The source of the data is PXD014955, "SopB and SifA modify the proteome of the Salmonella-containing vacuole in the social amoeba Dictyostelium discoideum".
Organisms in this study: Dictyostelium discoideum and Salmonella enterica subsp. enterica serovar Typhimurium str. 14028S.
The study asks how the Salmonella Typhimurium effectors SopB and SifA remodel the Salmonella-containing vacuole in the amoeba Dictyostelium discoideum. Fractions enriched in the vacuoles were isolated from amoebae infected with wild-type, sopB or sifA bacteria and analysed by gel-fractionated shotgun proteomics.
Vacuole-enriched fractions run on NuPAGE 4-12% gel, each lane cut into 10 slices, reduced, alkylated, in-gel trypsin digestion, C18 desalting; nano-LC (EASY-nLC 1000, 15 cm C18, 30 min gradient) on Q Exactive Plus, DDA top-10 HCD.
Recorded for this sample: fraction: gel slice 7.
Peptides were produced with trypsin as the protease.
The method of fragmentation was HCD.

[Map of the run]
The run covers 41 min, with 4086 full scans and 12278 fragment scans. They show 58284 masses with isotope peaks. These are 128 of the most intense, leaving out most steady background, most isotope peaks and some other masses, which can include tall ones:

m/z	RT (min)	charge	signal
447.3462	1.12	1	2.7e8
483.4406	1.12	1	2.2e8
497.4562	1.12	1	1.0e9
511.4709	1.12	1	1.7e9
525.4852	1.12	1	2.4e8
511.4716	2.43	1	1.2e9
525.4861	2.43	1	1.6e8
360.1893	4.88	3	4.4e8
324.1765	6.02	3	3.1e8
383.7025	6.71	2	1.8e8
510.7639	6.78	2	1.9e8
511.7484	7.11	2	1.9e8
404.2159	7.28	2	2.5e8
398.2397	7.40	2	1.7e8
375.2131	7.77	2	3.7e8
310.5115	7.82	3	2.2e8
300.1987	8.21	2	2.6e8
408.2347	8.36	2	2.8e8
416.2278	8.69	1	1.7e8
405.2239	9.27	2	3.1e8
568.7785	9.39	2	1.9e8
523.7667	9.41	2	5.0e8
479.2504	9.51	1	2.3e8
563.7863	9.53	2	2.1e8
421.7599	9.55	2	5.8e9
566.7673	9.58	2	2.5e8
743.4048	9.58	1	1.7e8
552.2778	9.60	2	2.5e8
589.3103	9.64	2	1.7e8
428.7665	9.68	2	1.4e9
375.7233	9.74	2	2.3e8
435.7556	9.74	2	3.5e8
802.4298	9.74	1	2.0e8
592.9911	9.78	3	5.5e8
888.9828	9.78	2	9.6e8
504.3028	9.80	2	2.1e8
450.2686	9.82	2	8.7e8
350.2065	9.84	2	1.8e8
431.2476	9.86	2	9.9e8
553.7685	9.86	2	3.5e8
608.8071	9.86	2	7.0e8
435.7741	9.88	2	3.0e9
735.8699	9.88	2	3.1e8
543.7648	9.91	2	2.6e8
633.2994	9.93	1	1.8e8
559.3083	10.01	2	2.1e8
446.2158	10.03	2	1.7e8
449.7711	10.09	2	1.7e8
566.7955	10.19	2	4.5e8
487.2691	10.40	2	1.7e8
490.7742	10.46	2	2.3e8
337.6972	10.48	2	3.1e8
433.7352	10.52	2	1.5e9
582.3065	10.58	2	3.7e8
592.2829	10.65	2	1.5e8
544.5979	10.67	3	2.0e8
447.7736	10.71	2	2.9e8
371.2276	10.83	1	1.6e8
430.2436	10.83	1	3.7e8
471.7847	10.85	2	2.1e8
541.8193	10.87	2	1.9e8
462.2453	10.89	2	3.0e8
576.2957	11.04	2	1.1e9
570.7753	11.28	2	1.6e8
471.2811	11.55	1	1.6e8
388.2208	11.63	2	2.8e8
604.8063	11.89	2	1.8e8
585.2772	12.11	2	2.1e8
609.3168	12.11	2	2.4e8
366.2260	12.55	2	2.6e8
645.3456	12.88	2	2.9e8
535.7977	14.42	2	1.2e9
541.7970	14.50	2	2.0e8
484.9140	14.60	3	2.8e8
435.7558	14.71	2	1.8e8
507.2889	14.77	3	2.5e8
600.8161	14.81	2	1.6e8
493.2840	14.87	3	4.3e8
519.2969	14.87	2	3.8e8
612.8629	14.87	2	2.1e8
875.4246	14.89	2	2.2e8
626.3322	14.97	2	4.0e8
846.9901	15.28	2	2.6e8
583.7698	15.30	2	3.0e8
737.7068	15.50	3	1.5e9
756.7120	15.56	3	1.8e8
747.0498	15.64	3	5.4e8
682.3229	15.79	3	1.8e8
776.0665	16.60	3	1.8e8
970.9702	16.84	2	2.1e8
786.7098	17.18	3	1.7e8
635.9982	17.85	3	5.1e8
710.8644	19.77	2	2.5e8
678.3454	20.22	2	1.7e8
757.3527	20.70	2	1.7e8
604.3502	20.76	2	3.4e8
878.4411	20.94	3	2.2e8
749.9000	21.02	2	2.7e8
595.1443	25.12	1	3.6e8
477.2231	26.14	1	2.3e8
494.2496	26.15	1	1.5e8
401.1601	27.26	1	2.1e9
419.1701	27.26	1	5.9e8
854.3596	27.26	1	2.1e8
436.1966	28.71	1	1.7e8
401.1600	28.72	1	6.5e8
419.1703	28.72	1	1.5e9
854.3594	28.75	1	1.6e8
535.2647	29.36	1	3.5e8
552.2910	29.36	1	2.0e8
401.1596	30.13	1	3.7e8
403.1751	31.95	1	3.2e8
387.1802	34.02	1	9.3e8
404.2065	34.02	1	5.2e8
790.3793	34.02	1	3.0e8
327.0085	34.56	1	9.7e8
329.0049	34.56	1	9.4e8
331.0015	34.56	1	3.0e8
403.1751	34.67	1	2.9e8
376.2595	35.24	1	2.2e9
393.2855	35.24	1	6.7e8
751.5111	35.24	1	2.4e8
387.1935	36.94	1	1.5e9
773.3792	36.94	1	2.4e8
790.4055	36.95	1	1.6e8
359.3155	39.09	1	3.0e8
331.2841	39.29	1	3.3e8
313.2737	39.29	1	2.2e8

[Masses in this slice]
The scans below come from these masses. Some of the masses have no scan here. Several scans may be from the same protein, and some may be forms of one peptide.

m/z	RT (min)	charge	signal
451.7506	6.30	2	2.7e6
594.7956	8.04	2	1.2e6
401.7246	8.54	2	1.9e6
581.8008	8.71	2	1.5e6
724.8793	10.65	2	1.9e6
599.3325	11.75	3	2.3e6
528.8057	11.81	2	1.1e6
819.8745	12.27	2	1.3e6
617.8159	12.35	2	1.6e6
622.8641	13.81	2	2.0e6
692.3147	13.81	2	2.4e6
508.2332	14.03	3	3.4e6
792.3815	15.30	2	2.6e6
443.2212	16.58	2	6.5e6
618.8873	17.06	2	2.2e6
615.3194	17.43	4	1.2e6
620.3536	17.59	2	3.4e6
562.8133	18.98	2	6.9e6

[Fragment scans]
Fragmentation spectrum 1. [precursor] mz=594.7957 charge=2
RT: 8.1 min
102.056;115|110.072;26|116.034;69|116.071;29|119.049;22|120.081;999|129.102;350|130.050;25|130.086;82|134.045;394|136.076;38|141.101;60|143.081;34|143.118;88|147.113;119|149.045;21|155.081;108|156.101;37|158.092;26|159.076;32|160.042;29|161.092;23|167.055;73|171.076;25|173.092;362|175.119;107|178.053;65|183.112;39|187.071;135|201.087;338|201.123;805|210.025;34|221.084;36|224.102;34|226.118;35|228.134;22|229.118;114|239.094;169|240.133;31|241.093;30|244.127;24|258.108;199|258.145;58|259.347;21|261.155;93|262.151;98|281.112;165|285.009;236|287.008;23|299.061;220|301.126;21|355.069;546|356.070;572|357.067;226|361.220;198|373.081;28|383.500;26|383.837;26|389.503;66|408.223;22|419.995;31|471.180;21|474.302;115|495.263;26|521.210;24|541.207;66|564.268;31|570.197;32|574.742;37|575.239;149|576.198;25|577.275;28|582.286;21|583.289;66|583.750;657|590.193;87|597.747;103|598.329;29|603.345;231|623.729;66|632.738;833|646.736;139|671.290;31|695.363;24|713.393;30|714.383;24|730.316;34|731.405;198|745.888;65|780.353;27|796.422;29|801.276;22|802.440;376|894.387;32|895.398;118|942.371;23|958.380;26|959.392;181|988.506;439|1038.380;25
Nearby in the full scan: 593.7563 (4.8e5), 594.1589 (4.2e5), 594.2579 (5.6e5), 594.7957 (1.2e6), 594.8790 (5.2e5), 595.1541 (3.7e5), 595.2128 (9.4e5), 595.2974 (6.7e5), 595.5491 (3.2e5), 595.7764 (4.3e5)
Marked peaks: y9 = 988.51; y7 = 802.44; a2 = 173.09; b2 = 201.09; y5 = 603.35; b3 = 258.11; y3 = 361.22; y6 = 731.41; imm. E = 102.06; y4 = 474.30; y1 = 175.12; y2 = 262.15; y6-H2O = 713.39; y1-NH3 = 158.09; y6-NH3 = 714.38
Interpretation: AEGEAQEIVSR
Reliability: firm

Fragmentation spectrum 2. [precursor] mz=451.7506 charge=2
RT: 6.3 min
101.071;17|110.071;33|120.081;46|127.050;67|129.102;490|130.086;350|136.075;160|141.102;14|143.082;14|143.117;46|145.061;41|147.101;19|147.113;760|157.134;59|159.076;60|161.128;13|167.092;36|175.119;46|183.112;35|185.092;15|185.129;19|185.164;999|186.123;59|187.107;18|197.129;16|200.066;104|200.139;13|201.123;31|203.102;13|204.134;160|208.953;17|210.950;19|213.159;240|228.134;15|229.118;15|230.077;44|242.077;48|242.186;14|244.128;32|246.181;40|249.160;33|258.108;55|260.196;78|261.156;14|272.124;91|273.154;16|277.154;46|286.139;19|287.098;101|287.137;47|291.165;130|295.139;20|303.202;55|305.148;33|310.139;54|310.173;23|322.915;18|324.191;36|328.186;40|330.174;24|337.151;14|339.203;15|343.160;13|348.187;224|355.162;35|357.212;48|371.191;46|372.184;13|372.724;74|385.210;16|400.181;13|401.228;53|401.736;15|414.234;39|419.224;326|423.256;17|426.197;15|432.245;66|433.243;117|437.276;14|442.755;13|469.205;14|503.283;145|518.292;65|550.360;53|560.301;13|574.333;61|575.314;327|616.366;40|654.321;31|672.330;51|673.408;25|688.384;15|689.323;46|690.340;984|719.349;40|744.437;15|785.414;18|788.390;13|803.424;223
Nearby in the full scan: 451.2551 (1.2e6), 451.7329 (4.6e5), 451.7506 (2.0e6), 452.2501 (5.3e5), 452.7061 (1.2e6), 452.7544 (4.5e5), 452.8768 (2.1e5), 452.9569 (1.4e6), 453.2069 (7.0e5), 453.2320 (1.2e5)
Marked peaks: a2 = 185.16; y8 = 690.34; y1 = 147.11; y1-H2O = 129.10; y1-NH3 = 130.09; y7 = 575.31; y5 = 419.22; b2 = 213.16; y4 = 348.19; y9 = 803.42; y2 = 204.13; y3 = 291.17; internal DGV = 272.12; internal GS-H2O = 127.05; y6 = 518.29; y2-H2O = 186.12; y8-H2O = 672.33; a4 = 357.21; internal GS = 145.06; b3 = 328.19; internal LD-CO = 201.12; y4-H2O = 330.17; b3-H2O = 310.17; internal LDG = 286.14; y2-NH3 = 187.11; y9-H2O = 785.41; y3-H2O = 273.15; b4 = 385.21; internal GVA = 228.13; internal LD = 229.12; internal DGVA = 343.16
Interpretation: VLDGVAGSGK
Reliability: firm

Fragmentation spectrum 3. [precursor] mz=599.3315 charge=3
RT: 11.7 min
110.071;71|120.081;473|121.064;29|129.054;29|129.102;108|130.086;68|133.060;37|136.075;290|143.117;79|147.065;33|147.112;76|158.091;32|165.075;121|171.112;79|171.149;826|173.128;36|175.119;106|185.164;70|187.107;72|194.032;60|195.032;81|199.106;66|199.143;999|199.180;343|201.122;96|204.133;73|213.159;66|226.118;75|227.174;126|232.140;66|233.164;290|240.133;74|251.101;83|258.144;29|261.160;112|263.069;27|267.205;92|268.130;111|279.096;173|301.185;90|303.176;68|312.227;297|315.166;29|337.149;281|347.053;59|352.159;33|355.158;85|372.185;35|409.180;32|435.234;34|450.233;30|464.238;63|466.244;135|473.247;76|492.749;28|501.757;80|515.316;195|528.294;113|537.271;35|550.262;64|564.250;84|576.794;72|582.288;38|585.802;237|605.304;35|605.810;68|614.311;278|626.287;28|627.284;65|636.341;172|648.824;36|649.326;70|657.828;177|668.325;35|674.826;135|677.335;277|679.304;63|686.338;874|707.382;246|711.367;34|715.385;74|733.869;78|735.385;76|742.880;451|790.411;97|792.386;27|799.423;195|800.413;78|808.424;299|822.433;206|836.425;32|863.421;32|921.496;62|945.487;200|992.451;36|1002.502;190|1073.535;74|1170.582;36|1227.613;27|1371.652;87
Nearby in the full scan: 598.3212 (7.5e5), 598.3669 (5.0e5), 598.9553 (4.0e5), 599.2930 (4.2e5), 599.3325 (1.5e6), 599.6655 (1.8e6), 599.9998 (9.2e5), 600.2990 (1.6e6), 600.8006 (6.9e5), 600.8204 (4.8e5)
Marked peaks: b2 = 199.14; y15(2+) = 686.34; a2 = 171.15; y16(2+) = 742.88; internal II-CO = 199.18; y8 = 808.42; b3 = 312.23; imm. Y = 136.08; y13(2+) = 614.31; y15-H2O(2+) = 677.34; y7 = 707.38; y12(2+) = 585.80; y9 = 945.49; y17(2+) = 799.42; y10 = 1002.50; y14(2+) = 657.83; y6 = 636.34; y4 = 466.24; internal II = 227.17; y1 = 175.12; y8-H2O = 790.41; y15 = 1371.65; y10(2+) = 501.76; internal IG = 171.11; internal IG-CO = 143.12; y16-H2O(2+) = 733.87; y9(2+) = 473.25; internal GPA = 226.12; internal IGS-H2O = 240.13; y11 = 1073.54; y12-H2O(2+) = 576.79; imm. H = 110.07; internal VI-CO = 185.16; y3 = 303.18; internal VI = 213.16; y2 = 232.14; y9-H2O(2+) = 464.24; y12 = 1170.58; y14-H2O(2+) = 648.82; y13-H2O(2+) = 605.30; y11(2+) = 537.27; y1-NH3 = 158.09; internal IGSG = 315.17; internal IGS = 258.14; y10-H2O(2+) = 492.75; y13 = 1227.61
Interpretation: VVIIGSGPAGHTAGIYAGR
Reliability: firm

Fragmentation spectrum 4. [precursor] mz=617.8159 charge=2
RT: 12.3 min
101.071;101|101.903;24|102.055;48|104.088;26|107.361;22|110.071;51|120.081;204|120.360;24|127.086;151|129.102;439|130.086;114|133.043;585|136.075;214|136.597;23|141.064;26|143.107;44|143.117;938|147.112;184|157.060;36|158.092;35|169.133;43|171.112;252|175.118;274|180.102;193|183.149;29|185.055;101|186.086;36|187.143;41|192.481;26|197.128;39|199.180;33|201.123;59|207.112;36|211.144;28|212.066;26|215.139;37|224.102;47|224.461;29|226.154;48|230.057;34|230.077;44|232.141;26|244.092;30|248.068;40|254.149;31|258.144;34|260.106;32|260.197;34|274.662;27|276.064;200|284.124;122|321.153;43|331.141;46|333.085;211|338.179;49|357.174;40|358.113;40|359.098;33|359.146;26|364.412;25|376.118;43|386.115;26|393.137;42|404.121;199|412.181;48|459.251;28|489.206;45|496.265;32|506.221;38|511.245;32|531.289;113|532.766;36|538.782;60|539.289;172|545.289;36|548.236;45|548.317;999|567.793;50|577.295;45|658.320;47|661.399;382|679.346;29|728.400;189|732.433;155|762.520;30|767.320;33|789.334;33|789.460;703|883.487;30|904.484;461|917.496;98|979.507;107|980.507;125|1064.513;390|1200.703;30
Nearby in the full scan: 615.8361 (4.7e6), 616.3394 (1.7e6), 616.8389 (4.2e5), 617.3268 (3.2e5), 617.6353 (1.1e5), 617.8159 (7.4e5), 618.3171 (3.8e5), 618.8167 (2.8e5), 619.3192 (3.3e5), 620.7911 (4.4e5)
Marked peaks: y4 = 548.32; a2 = 143.12; y7 = 789.46; imm. C(cam) = 133.04; y8 = 904.48; y9 = 1064.51; y5 = 661.40; y1 = 175.12; b2 = 171.11; imm. Y = 136.08; internal C[Carbamidomethyl]DG = 333.09; internal C[Carbamidomethyl]D = 276.06; internal C[Carbamidomethyl]DGA = 404.12; y6 = 732.43; y4-NH3 = 531.29; y2 = 338.18; b3 = 331.14; y2-NH3 = 321.15; internal DGAL = 357.17; internal C[Carbamidomethyl]D-CO = 248.07; y9(2+) = 532.77; y1-NH3 = 158.09; internal VC[Carbamidomethyl] = 260.11; internal DGA = 244.09; internal LP-CO = 183.15; internal LP = 211.14
Interpretation: AVC[Carbamidomethyl]DGALPIYR
Reliability: firm

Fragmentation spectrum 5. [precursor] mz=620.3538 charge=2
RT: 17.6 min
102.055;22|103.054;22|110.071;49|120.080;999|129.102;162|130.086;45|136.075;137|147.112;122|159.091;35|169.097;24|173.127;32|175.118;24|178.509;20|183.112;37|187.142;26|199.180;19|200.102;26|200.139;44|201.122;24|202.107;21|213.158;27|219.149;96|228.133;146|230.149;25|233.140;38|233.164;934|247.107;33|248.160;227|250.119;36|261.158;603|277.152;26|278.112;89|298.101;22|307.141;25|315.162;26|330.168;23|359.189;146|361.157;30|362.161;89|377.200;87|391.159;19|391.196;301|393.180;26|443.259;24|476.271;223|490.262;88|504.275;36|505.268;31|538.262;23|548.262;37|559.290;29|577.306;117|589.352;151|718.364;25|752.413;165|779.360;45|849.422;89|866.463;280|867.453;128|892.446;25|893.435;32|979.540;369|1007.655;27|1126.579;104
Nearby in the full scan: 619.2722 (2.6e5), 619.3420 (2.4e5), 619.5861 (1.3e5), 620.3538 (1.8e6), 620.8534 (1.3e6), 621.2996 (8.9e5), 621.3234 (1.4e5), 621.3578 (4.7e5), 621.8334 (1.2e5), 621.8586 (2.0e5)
Marked peaks: imm. F = 120.08; a2 = 233.16; b2 = 261.16; y8 = 979.54; internal INY = 391.20; y7 = 866.46; y2 = 248.16; y4 = 476.27; y6 = 752.41; y1-H2O = 129.10; y5 = 589.35; internal IN = 228.13; y3-H2O = 359.19; imm. Y = 136.08; y1 = 147.11; y7-NH3 = 849.42; internal NY = 278.11; internal NYLV = 490.26; y3 = 377.20; y1-NH3 = 130.09; internal IN-CO = 200.14; internal INYL = 504.28; internal NY-CO = 250.12; internal LV = 213.16; internal YL = 277.15; y2-H2O = 230.15; internal FINY = 538.26; imm. E = 102.06
Interpretation: LFINYLVETK
Reliability: firm

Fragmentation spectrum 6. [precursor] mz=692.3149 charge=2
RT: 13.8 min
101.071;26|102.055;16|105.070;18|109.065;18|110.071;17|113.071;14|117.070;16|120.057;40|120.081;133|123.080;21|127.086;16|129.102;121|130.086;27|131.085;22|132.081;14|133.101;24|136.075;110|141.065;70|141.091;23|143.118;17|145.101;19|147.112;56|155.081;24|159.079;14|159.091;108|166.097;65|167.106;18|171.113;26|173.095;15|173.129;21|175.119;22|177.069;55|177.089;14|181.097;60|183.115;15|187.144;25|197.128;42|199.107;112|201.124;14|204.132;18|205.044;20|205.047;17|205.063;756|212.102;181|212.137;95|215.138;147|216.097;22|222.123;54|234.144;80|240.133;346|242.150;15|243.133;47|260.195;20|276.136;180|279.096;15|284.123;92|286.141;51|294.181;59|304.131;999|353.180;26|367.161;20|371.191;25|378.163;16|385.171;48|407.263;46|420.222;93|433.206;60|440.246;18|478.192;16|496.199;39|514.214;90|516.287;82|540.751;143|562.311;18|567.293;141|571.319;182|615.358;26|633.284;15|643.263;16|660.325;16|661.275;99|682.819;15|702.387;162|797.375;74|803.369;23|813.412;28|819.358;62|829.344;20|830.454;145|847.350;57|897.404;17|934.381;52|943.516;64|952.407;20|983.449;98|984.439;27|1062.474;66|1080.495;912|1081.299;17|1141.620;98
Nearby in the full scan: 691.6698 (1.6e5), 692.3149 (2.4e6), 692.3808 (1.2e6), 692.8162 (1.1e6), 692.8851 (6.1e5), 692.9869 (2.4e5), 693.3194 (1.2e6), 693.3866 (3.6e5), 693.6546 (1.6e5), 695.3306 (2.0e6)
Marked peaks: b3 = 304.13; y9 = 1080.50; b2 = 205.06; b3-CH4SO = 240.13; a3 = 276.14; y9(2+) = 540.75; y4 = 567.29; imm. F = 120.08; y1-H2O = 129.10; imm. W = 159.09; y8 = 983.45; y3 = 420.22; internal PGE = 284.12; internal PGETE = 514.21; y2 = 234.14; y6 = 797.38; b2-CH4SO = 141.07; y1 = 147.11; a2 = 177.07; internal PGET = 385.17; internal VP = 197.13; y1-NH3 = 130.09; internal PG = 155.08; imm. E = 102.06; internal TEF = 378.16; internal PG-CO = 127.09
Interpretation: M[Oxidation]GVPGETEFWSK
Reliability: good

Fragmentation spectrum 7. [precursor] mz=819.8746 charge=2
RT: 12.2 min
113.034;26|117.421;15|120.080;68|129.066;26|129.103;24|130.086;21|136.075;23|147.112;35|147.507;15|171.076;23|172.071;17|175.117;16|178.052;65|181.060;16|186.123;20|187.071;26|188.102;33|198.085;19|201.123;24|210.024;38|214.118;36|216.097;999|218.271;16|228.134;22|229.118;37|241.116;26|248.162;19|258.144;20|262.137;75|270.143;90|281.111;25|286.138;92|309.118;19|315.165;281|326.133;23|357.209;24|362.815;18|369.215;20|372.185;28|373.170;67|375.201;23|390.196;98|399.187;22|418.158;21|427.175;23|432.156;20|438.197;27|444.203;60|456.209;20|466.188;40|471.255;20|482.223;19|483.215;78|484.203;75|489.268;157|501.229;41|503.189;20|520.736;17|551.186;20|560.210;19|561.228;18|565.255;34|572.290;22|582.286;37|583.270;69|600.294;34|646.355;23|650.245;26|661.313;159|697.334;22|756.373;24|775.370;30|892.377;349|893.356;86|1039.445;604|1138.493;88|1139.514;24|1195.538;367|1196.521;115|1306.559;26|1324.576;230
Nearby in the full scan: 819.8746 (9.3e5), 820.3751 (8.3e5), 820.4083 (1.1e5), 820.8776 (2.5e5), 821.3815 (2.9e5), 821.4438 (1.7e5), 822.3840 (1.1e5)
Marked peaks: b2 = 216.10; y9 = 1039.45; y11 = 1195.54; y8 = 892.38; b3 = 315.17; y12 = 1324.58; y6 = 661.31; y4 = 489.27; y3 = 390.20; internal VEG = 286.14; b5-H2O = 483.22; y2 = 262.14; b5-NH3 = 484.20; b6-NH3 = 583.27; imm. F = 120.08; y3-NH3 = 373.17; b4 = 444.20; b5 = 501.23; internal VE = 229.12; b6-H2O = 582.29; internal NV = 214.12; y1 = 147.11; b6 = 600.29; a2 = 188.10; y3-H2O = 372.19; y12-H2O = 1306.56; internal EG = 187.07; y1-H2O = 129.10; internal VE-CO = 201.12; internal GVFA = 375.20; internal VQ = 228.13; y1-NH3 = 130.09; internal NV-CO = 186.12; y4-H2O = 471.26; b2-H2O = 198.09
Interpretation: TNVEGVFAC[Carbamidomethyl]GDVQDK
Reliability: firm

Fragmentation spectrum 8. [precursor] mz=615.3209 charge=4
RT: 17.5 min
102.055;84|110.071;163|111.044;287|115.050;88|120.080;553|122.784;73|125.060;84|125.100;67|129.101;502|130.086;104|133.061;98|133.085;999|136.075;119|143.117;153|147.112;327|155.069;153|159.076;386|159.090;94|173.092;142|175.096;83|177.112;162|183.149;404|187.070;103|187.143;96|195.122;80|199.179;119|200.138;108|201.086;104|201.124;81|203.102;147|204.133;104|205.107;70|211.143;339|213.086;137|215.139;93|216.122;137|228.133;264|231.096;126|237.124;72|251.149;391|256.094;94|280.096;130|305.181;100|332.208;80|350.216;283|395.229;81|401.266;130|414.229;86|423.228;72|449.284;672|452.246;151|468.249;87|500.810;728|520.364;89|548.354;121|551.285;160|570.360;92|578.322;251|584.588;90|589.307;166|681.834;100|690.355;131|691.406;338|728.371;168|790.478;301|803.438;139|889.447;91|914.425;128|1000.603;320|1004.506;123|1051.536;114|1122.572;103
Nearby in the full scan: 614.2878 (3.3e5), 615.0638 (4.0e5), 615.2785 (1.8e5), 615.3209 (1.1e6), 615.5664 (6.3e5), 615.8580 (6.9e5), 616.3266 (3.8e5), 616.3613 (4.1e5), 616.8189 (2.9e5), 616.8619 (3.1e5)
Marked peaks: b4 = 449.28; imm. F = 120.08; y1-H2O = 129.10; b2 = 251.15; y1 = 147.11; b3 = 350.22; y5 = 589.31; imm. H = 110.07; y4 = 452.25; y7 = 803.44; y6 = 690.36; b5 = 548.35; y1-NH3 = 130.09; y3 = 305.18; y12-H2O(2+) = 681.83; b10(2+) = 468.25; imm. E = 102.06; b3-H2O = 332.21
Interpretation: HLVVVGGGDTAAEEATFLTHFASK at M+1
Reliability: good

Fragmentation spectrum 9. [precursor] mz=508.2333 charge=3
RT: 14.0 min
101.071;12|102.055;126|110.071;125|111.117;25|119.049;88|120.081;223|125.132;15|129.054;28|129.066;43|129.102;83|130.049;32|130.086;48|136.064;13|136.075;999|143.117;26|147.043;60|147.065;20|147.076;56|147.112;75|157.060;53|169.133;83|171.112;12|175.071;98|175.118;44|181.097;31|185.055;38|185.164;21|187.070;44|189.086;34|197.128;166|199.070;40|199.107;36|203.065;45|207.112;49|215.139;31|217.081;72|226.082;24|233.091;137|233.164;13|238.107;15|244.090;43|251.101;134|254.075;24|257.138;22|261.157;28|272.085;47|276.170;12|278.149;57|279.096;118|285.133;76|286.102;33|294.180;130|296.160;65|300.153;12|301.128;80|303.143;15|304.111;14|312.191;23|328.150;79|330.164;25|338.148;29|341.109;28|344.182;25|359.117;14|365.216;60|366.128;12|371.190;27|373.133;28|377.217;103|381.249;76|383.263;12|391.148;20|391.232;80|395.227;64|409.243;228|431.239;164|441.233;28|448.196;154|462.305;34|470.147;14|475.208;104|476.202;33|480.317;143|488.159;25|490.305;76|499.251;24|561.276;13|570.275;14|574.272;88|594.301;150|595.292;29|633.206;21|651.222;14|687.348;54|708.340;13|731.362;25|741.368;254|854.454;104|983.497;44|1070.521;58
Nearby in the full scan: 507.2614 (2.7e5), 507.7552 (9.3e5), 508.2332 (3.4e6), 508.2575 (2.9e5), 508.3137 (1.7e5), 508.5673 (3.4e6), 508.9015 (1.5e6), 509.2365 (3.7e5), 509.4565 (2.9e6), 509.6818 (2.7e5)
Marked peaks: imm. Y = 136.08; y5 = 741.37; imm. F = 120.08; y3 = 431.24; internal FYH = 448.20; y4 = 594.30; a2 = 251.10; y2 = 294.18; imm. E = 102.06; imm. H = 110.07; b2 = 279.10; y6 = 854.45; internal SS = 175.07; y1-H2O = 129.10; internal YH = 301.13; internal HF = 285.13; y1 = 147.11; internal SE = 217.08; y8 = 1070.52; internal SS-CO = 147.08; internal SS-H2O = 157.06; y1-NH3 = 130.09; internal DS = 203.07; y7 = 983.50; internal SE-H2O = 199.07; internal DS-H2O = 185.06; internal SE-CO = 189.09; internal SSE-H2O = 286.10; internal IF = 261.16; y5(2+) = 371.19; internal SEI = 330.16; internal HF-CO = 257.14; y9-H2O(2+) = 570.28; internal SSE = 304.11; b6-H2O = 651.22; internal IF-CO = 233.16; internal IFYH = 561.28; y2-H2O = 276.17; b3 = 366.13
Interpretation: YDSSSEIFYHFK
Reliability: firm

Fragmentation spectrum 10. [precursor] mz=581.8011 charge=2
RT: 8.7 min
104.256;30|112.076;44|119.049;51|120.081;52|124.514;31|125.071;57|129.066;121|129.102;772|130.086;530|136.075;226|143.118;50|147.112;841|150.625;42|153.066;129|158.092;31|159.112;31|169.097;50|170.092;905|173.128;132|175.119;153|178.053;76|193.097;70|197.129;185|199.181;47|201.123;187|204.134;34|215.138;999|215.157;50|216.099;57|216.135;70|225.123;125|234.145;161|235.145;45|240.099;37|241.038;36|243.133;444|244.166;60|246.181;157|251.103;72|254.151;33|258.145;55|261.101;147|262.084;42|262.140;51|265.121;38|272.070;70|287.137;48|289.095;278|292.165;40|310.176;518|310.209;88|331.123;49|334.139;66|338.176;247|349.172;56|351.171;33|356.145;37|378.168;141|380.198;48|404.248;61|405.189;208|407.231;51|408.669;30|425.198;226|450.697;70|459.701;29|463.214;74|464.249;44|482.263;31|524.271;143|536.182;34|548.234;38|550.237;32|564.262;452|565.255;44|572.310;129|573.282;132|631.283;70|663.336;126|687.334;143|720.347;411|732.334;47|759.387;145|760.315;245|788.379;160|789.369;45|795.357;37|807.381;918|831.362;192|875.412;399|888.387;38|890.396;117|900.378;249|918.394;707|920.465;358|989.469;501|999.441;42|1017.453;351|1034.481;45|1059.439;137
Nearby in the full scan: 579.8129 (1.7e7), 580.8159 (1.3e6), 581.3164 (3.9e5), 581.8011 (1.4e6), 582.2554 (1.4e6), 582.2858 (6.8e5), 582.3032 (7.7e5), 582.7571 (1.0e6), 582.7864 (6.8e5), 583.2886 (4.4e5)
Marked peaks: a2 = 215.14; y8 = 807.38; y1 = 147.11; y1-H2O = 129.10; y1-NH3 = 130.09; y5 = 564.26; b2 = 243.13; y7 = 720.35; y9 = 920.47; y2 = 234.15; parent-NH3(2+) = 573.28; y6 = 663.34; b2-H2O = 225.12; y4 = 463.21; y2-H2O = 216.14; y3 = 349.17; internal ISG = 258.15; internal TND = 331.12; y8-H2O = 789.37; b5-H2O = 482.26
Interpretation: EIISGVTNDSK
Reliability: firm

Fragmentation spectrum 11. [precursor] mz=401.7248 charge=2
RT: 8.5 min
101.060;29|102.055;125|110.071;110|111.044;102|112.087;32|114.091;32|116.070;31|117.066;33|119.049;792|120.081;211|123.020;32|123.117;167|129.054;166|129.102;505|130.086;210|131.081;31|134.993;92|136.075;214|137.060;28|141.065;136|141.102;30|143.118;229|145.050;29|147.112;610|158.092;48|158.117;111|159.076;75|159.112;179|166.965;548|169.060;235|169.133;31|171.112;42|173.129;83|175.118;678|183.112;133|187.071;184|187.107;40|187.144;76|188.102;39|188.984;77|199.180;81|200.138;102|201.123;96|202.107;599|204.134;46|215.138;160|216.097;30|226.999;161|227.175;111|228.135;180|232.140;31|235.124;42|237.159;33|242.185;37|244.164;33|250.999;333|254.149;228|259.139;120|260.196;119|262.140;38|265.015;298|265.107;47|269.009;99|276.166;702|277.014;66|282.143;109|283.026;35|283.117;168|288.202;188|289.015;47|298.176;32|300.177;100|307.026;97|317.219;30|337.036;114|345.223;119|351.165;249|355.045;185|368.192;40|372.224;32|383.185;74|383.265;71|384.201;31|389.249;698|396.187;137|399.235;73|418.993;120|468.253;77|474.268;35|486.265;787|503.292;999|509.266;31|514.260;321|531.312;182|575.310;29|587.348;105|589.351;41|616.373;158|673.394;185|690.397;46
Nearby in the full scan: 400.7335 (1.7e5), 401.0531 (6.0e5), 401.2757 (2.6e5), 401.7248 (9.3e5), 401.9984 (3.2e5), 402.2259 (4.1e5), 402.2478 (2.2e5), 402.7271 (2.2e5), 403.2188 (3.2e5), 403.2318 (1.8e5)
Marked peaks: y4 = 503.29; y4-NH3 = 486.27; y2 = 276.17; y3 = 389.25; y1 = 175.12; b2-H2O = 169.06; y6 = 673.39; b2 = 187.07; y5 = 616.37; b4-H2O = 396.19; a1 = 102.06; y2-NH3 = 259.14; b3-H2O = 282.14; y5-NH3(2+) = 300.18; a2 = 159.08; y1-NH3 = 158.09; imm. R-NH3 = 112.09; y3-NH3 = 372.22; b5-H2O = 509.27
Interpretation: EGLNLTR
Reliability: good

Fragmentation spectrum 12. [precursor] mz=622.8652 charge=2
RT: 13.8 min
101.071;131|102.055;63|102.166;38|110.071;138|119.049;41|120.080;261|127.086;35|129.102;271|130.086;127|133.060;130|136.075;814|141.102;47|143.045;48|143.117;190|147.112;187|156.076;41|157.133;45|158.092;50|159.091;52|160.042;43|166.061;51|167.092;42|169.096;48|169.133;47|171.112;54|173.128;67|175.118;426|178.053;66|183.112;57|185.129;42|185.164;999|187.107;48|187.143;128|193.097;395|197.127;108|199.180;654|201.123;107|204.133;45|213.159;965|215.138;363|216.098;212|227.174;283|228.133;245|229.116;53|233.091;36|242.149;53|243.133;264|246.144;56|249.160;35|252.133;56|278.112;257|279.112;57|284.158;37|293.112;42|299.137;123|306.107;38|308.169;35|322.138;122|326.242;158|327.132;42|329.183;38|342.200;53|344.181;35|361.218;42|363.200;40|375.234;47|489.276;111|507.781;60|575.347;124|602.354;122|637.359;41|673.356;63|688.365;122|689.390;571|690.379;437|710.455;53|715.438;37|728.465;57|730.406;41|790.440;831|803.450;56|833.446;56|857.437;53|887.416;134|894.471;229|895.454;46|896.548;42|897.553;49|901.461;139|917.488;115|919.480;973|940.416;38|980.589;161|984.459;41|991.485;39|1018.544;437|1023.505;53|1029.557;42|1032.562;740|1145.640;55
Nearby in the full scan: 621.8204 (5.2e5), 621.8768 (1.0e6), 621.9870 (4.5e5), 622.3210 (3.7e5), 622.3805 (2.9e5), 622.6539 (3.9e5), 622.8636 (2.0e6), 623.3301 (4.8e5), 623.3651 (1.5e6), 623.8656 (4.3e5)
Marked peaks: a2 = 185.16; y8 = 919.48; b2 = 213.16; y7 = 790.44; y9 = 1032.56; y6 = 689.39; y1 = 175.12; b3 = 326.24; y5 = 602.35; y4 = 489.28; imm. E = 102.06; y9-H2O(2+) = 507.78; y10 = 1145.64; y1-NH3 = 158.09; y3 = 375.23; internal IET = 344.18
Interpretation: VLIETSINSIR
Reliability: firm

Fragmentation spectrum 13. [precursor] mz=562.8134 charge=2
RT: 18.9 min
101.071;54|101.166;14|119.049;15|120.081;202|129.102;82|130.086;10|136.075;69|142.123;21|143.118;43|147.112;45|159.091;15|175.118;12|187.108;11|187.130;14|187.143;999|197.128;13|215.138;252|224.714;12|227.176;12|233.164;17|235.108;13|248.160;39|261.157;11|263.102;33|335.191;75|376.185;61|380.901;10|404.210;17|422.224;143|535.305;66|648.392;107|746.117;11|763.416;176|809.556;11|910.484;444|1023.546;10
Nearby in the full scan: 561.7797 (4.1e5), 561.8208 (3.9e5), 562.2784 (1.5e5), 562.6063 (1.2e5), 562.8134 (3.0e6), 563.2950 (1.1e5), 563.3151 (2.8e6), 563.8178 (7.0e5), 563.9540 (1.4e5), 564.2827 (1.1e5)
Marked peaks: a2 = 187.14; y8 = 910.48; b2 = 215.14; imm. F = 120.08; y7 = 763.42; y4 = 422.22; y6 = 648.39; y1-H2O = 129.10; y3 = 335.19; y5 = 535.31; internal LFD = 376.19; y1 = 147.11; y2 = 248.16; internal FD = 263.10; y4-H2O = 404.21; internal LF-CO = 233.16; internal FD-CO = 235.11; b2-H2O = 197.13; internal LL = 227.18; internal LF = 261.16; y1-NH3 = 130.09
Interpretation: TLFDLLSSTK
Reliability: firm

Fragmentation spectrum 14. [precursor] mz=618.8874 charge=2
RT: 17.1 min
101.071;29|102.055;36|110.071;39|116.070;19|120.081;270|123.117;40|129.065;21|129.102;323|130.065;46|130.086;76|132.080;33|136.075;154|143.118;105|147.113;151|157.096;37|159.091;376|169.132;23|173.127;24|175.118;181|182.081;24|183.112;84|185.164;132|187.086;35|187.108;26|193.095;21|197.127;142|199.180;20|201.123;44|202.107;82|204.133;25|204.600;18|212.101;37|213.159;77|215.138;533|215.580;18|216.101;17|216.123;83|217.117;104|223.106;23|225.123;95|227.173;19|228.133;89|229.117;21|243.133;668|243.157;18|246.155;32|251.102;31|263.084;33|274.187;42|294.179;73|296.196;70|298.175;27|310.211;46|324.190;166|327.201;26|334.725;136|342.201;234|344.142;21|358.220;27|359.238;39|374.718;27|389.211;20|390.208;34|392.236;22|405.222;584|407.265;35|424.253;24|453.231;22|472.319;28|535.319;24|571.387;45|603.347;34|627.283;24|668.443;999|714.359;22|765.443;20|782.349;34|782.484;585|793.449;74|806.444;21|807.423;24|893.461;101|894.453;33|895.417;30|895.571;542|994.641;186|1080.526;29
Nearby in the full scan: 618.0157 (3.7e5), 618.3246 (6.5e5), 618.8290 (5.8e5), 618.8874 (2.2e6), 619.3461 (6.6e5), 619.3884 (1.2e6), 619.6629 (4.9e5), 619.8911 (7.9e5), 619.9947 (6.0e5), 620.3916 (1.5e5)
Marked peaks: y6 = 668.44; b2 = 243.13; y7 = 782.48; y8 = 895.57; a2 = 215.14; b3 = 342.20; y9 = 994.64; y1 = 175.12; b3-H2O = 324.19; internal PV = 197.13; y6(2+) = 334.73; internal LV-CO = 185.16; b2-H2O = 225.12; internal LN = 228.13; internal LV = 213.16; internal PVI = 310.21; y5 = 571.39; y3 = 359.24; internal NP = 212.10; a1 = 102.06; y2 = 246.16; y4 = 472.32; internal VLN = 327.20; internal VLNP = 424.25; internal PV-CO = 169.13; b7 = 765.44; internal II-CO = 199.18; internal II = 227.17
Interpretation: ELVLNPVIIAR
Reliability: firm

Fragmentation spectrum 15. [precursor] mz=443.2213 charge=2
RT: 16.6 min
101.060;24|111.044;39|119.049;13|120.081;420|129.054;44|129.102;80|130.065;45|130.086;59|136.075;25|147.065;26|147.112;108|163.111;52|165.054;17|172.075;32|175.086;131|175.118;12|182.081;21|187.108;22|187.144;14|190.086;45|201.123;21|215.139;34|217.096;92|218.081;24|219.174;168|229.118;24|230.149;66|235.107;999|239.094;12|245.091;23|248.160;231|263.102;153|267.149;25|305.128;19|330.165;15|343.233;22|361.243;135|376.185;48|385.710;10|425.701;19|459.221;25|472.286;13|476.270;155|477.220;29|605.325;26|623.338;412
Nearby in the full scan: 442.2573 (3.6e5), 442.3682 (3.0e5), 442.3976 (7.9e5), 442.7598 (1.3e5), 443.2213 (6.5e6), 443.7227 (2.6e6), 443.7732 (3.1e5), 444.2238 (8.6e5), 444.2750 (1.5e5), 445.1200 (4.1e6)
Marked peaks: a2 = 235.11; imm. F = 120.08; y5 = 623.34; y2 = 248.16; y4 = 476.27; b2 = 263.10; y3 = 361.24; y1 = 147.11; y1-H2O = 129.10; y2-H2O = 230.15; y1-NH3 = 130.09; internal FDL = 376.19; internal LT = 215.14; y5-H2O = 605.33; internal DL = 229.12; b2-H2O = 245.09; y3-H2O = 343.23; internal DL-CO = 201.12; internal DLT = 330.17; internal LT-CO = 187.14; y6(2+) = 385.71
Interpretation: DFFDLTK
Reliability: firm

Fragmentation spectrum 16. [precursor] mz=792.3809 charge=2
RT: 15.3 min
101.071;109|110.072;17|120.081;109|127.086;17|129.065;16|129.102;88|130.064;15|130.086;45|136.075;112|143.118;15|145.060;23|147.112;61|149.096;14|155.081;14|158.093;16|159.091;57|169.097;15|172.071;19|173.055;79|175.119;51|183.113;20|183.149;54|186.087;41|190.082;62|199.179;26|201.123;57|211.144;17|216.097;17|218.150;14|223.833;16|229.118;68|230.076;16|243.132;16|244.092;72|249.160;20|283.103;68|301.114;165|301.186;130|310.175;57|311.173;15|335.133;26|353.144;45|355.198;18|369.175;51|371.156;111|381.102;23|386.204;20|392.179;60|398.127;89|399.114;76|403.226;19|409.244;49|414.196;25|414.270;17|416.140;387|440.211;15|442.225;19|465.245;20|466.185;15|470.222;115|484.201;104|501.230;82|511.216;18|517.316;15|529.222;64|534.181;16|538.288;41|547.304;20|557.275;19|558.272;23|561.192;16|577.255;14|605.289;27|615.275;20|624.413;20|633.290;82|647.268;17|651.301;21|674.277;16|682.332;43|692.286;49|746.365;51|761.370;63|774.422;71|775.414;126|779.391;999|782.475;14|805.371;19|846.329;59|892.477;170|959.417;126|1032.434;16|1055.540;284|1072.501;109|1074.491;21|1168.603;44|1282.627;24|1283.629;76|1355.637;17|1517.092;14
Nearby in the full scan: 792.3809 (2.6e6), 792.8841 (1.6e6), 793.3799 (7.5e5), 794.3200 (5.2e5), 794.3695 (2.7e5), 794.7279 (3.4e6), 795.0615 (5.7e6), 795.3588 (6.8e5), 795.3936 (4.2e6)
Marked peaks: y7 = 779.39; b4 = 416.14; y9 = 1055.54; y8 = 892.48; b3 = 301.11; internal PGSEV = 470.22; imm. Y = 136.08; internal PGSE = 371.16; imm. Q = 101.07; b4-H2O = 398.13; y1-H2O = 129.10; internal PGSEVY = 633.29; a5 = 501.23; b2 = 173.06; b4-NH3 = 399.11; internal QD = 244.09; internal DI = 229.12; b3-H2O = 283.10; b5 = 529.22; y1 = 147.11; internal DIY = 392.18; y2 = 310.18; internal DI-CO = 201.12; internal IP-CO = 183.15; y3 = 409.24; b6 = 692.29; y1-NH3 = 130.09; y6 = 682.33; y4 = 538.29; internal GQ = 186.09; internal GQDI = 414.20; a2 = 145.06; b7 = 805.37; internal IPGS = 355.20; b5-H2O = 511.22; internal IP = 211.14; internal QD-CO = 216.10; internal PG-CO = 127.09; b6-H2O = 674.28; internal GQ-CO = 158.09; internal PG = 155.08
Interpretation: DGQDIYIPGSEVYK
Reliability: firm

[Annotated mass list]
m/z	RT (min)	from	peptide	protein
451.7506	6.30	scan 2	VLDGVAGSGK	Small ribosomal subunit protein mS29 (Q54TK2)
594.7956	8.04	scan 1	AEGEAQEIVSR	Band 7 domain-containing protein (Q54X13)
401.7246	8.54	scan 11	EGLNLTR	Band 7 domain-containing protein (Q54X13)
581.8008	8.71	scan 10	EIISGVTNDSK	aass
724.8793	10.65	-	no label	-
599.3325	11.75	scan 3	VVIIGSGPAGHTAGIYAGR	trrA
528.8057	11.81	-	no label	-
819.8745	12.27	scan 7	TNVEGVFAC[Carbamidomethyl]GDVQDK	trrA
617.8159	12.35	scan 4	AVC[Carbamidomethyl]DGALPIYR	trrA
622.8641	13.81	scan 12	VLIETSINSIR	arcD
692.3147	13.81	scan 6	M[Oxidation]GVPGETEFWSK	trrA
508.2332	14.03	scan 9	YDSSSEIFYHFK	Small ribosomal subunit protein mS29 (Q54TK2)
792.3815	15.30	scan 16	DGQDIYIPGSEVYK	aass
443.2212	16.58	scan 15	DFFDLTK	Small ribosomal subunit protein mS29 (Q54TK2)
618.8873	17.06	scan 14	ELVLNPVIIAR	arcD
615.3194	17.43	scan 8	HLVVVGGGDTAAEEATFLTHFASK at M+1	trrA
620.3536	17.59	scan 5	LFINYLVETK	Small ribosomal subunit protein mS29 (Q54TK2)
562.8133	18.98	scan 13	TLFDLLSSTK	Small ribosomal subunit protein mS29 (Q54TK2)

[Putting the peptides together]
- Scans 1 and 11: 2 peptides of Band 7 domain-containing protein (DDB_G0279271, Q54X13). These scans cover residues 83-89 and 240-250 of its 342 residues.
- Scans 2, 5, 9, 13 and 15: 5 peptides of Small ribosomal subunit protein mS29 (DDB_G0281699, Q54TK2). These scans cover residues 103-109, 145-154, 241-262 and 361-370 of its 403 residues.
- Scans 3, 4, 6, 7 and 8: 5 peptides of Thioredoxin reductase (trrA, Q54UU8). These scans cover residues 9-27, 128-139, 145-155, 158-181 and 279-293 of its 319 residues.
- Scans 10 and 16: 2 peptides of Aminoadipic semialdehyde synthase (aass, Q54P64). These scans cover residues 627-637 and 641-654 of its 909 residues.
- Scans 12 and 14: 2 peptides of Actin-related protein 2/3 complex subunit 4 (arcD, O96625). These scans cover residues 45-55 and 61-71 of its 169 residues.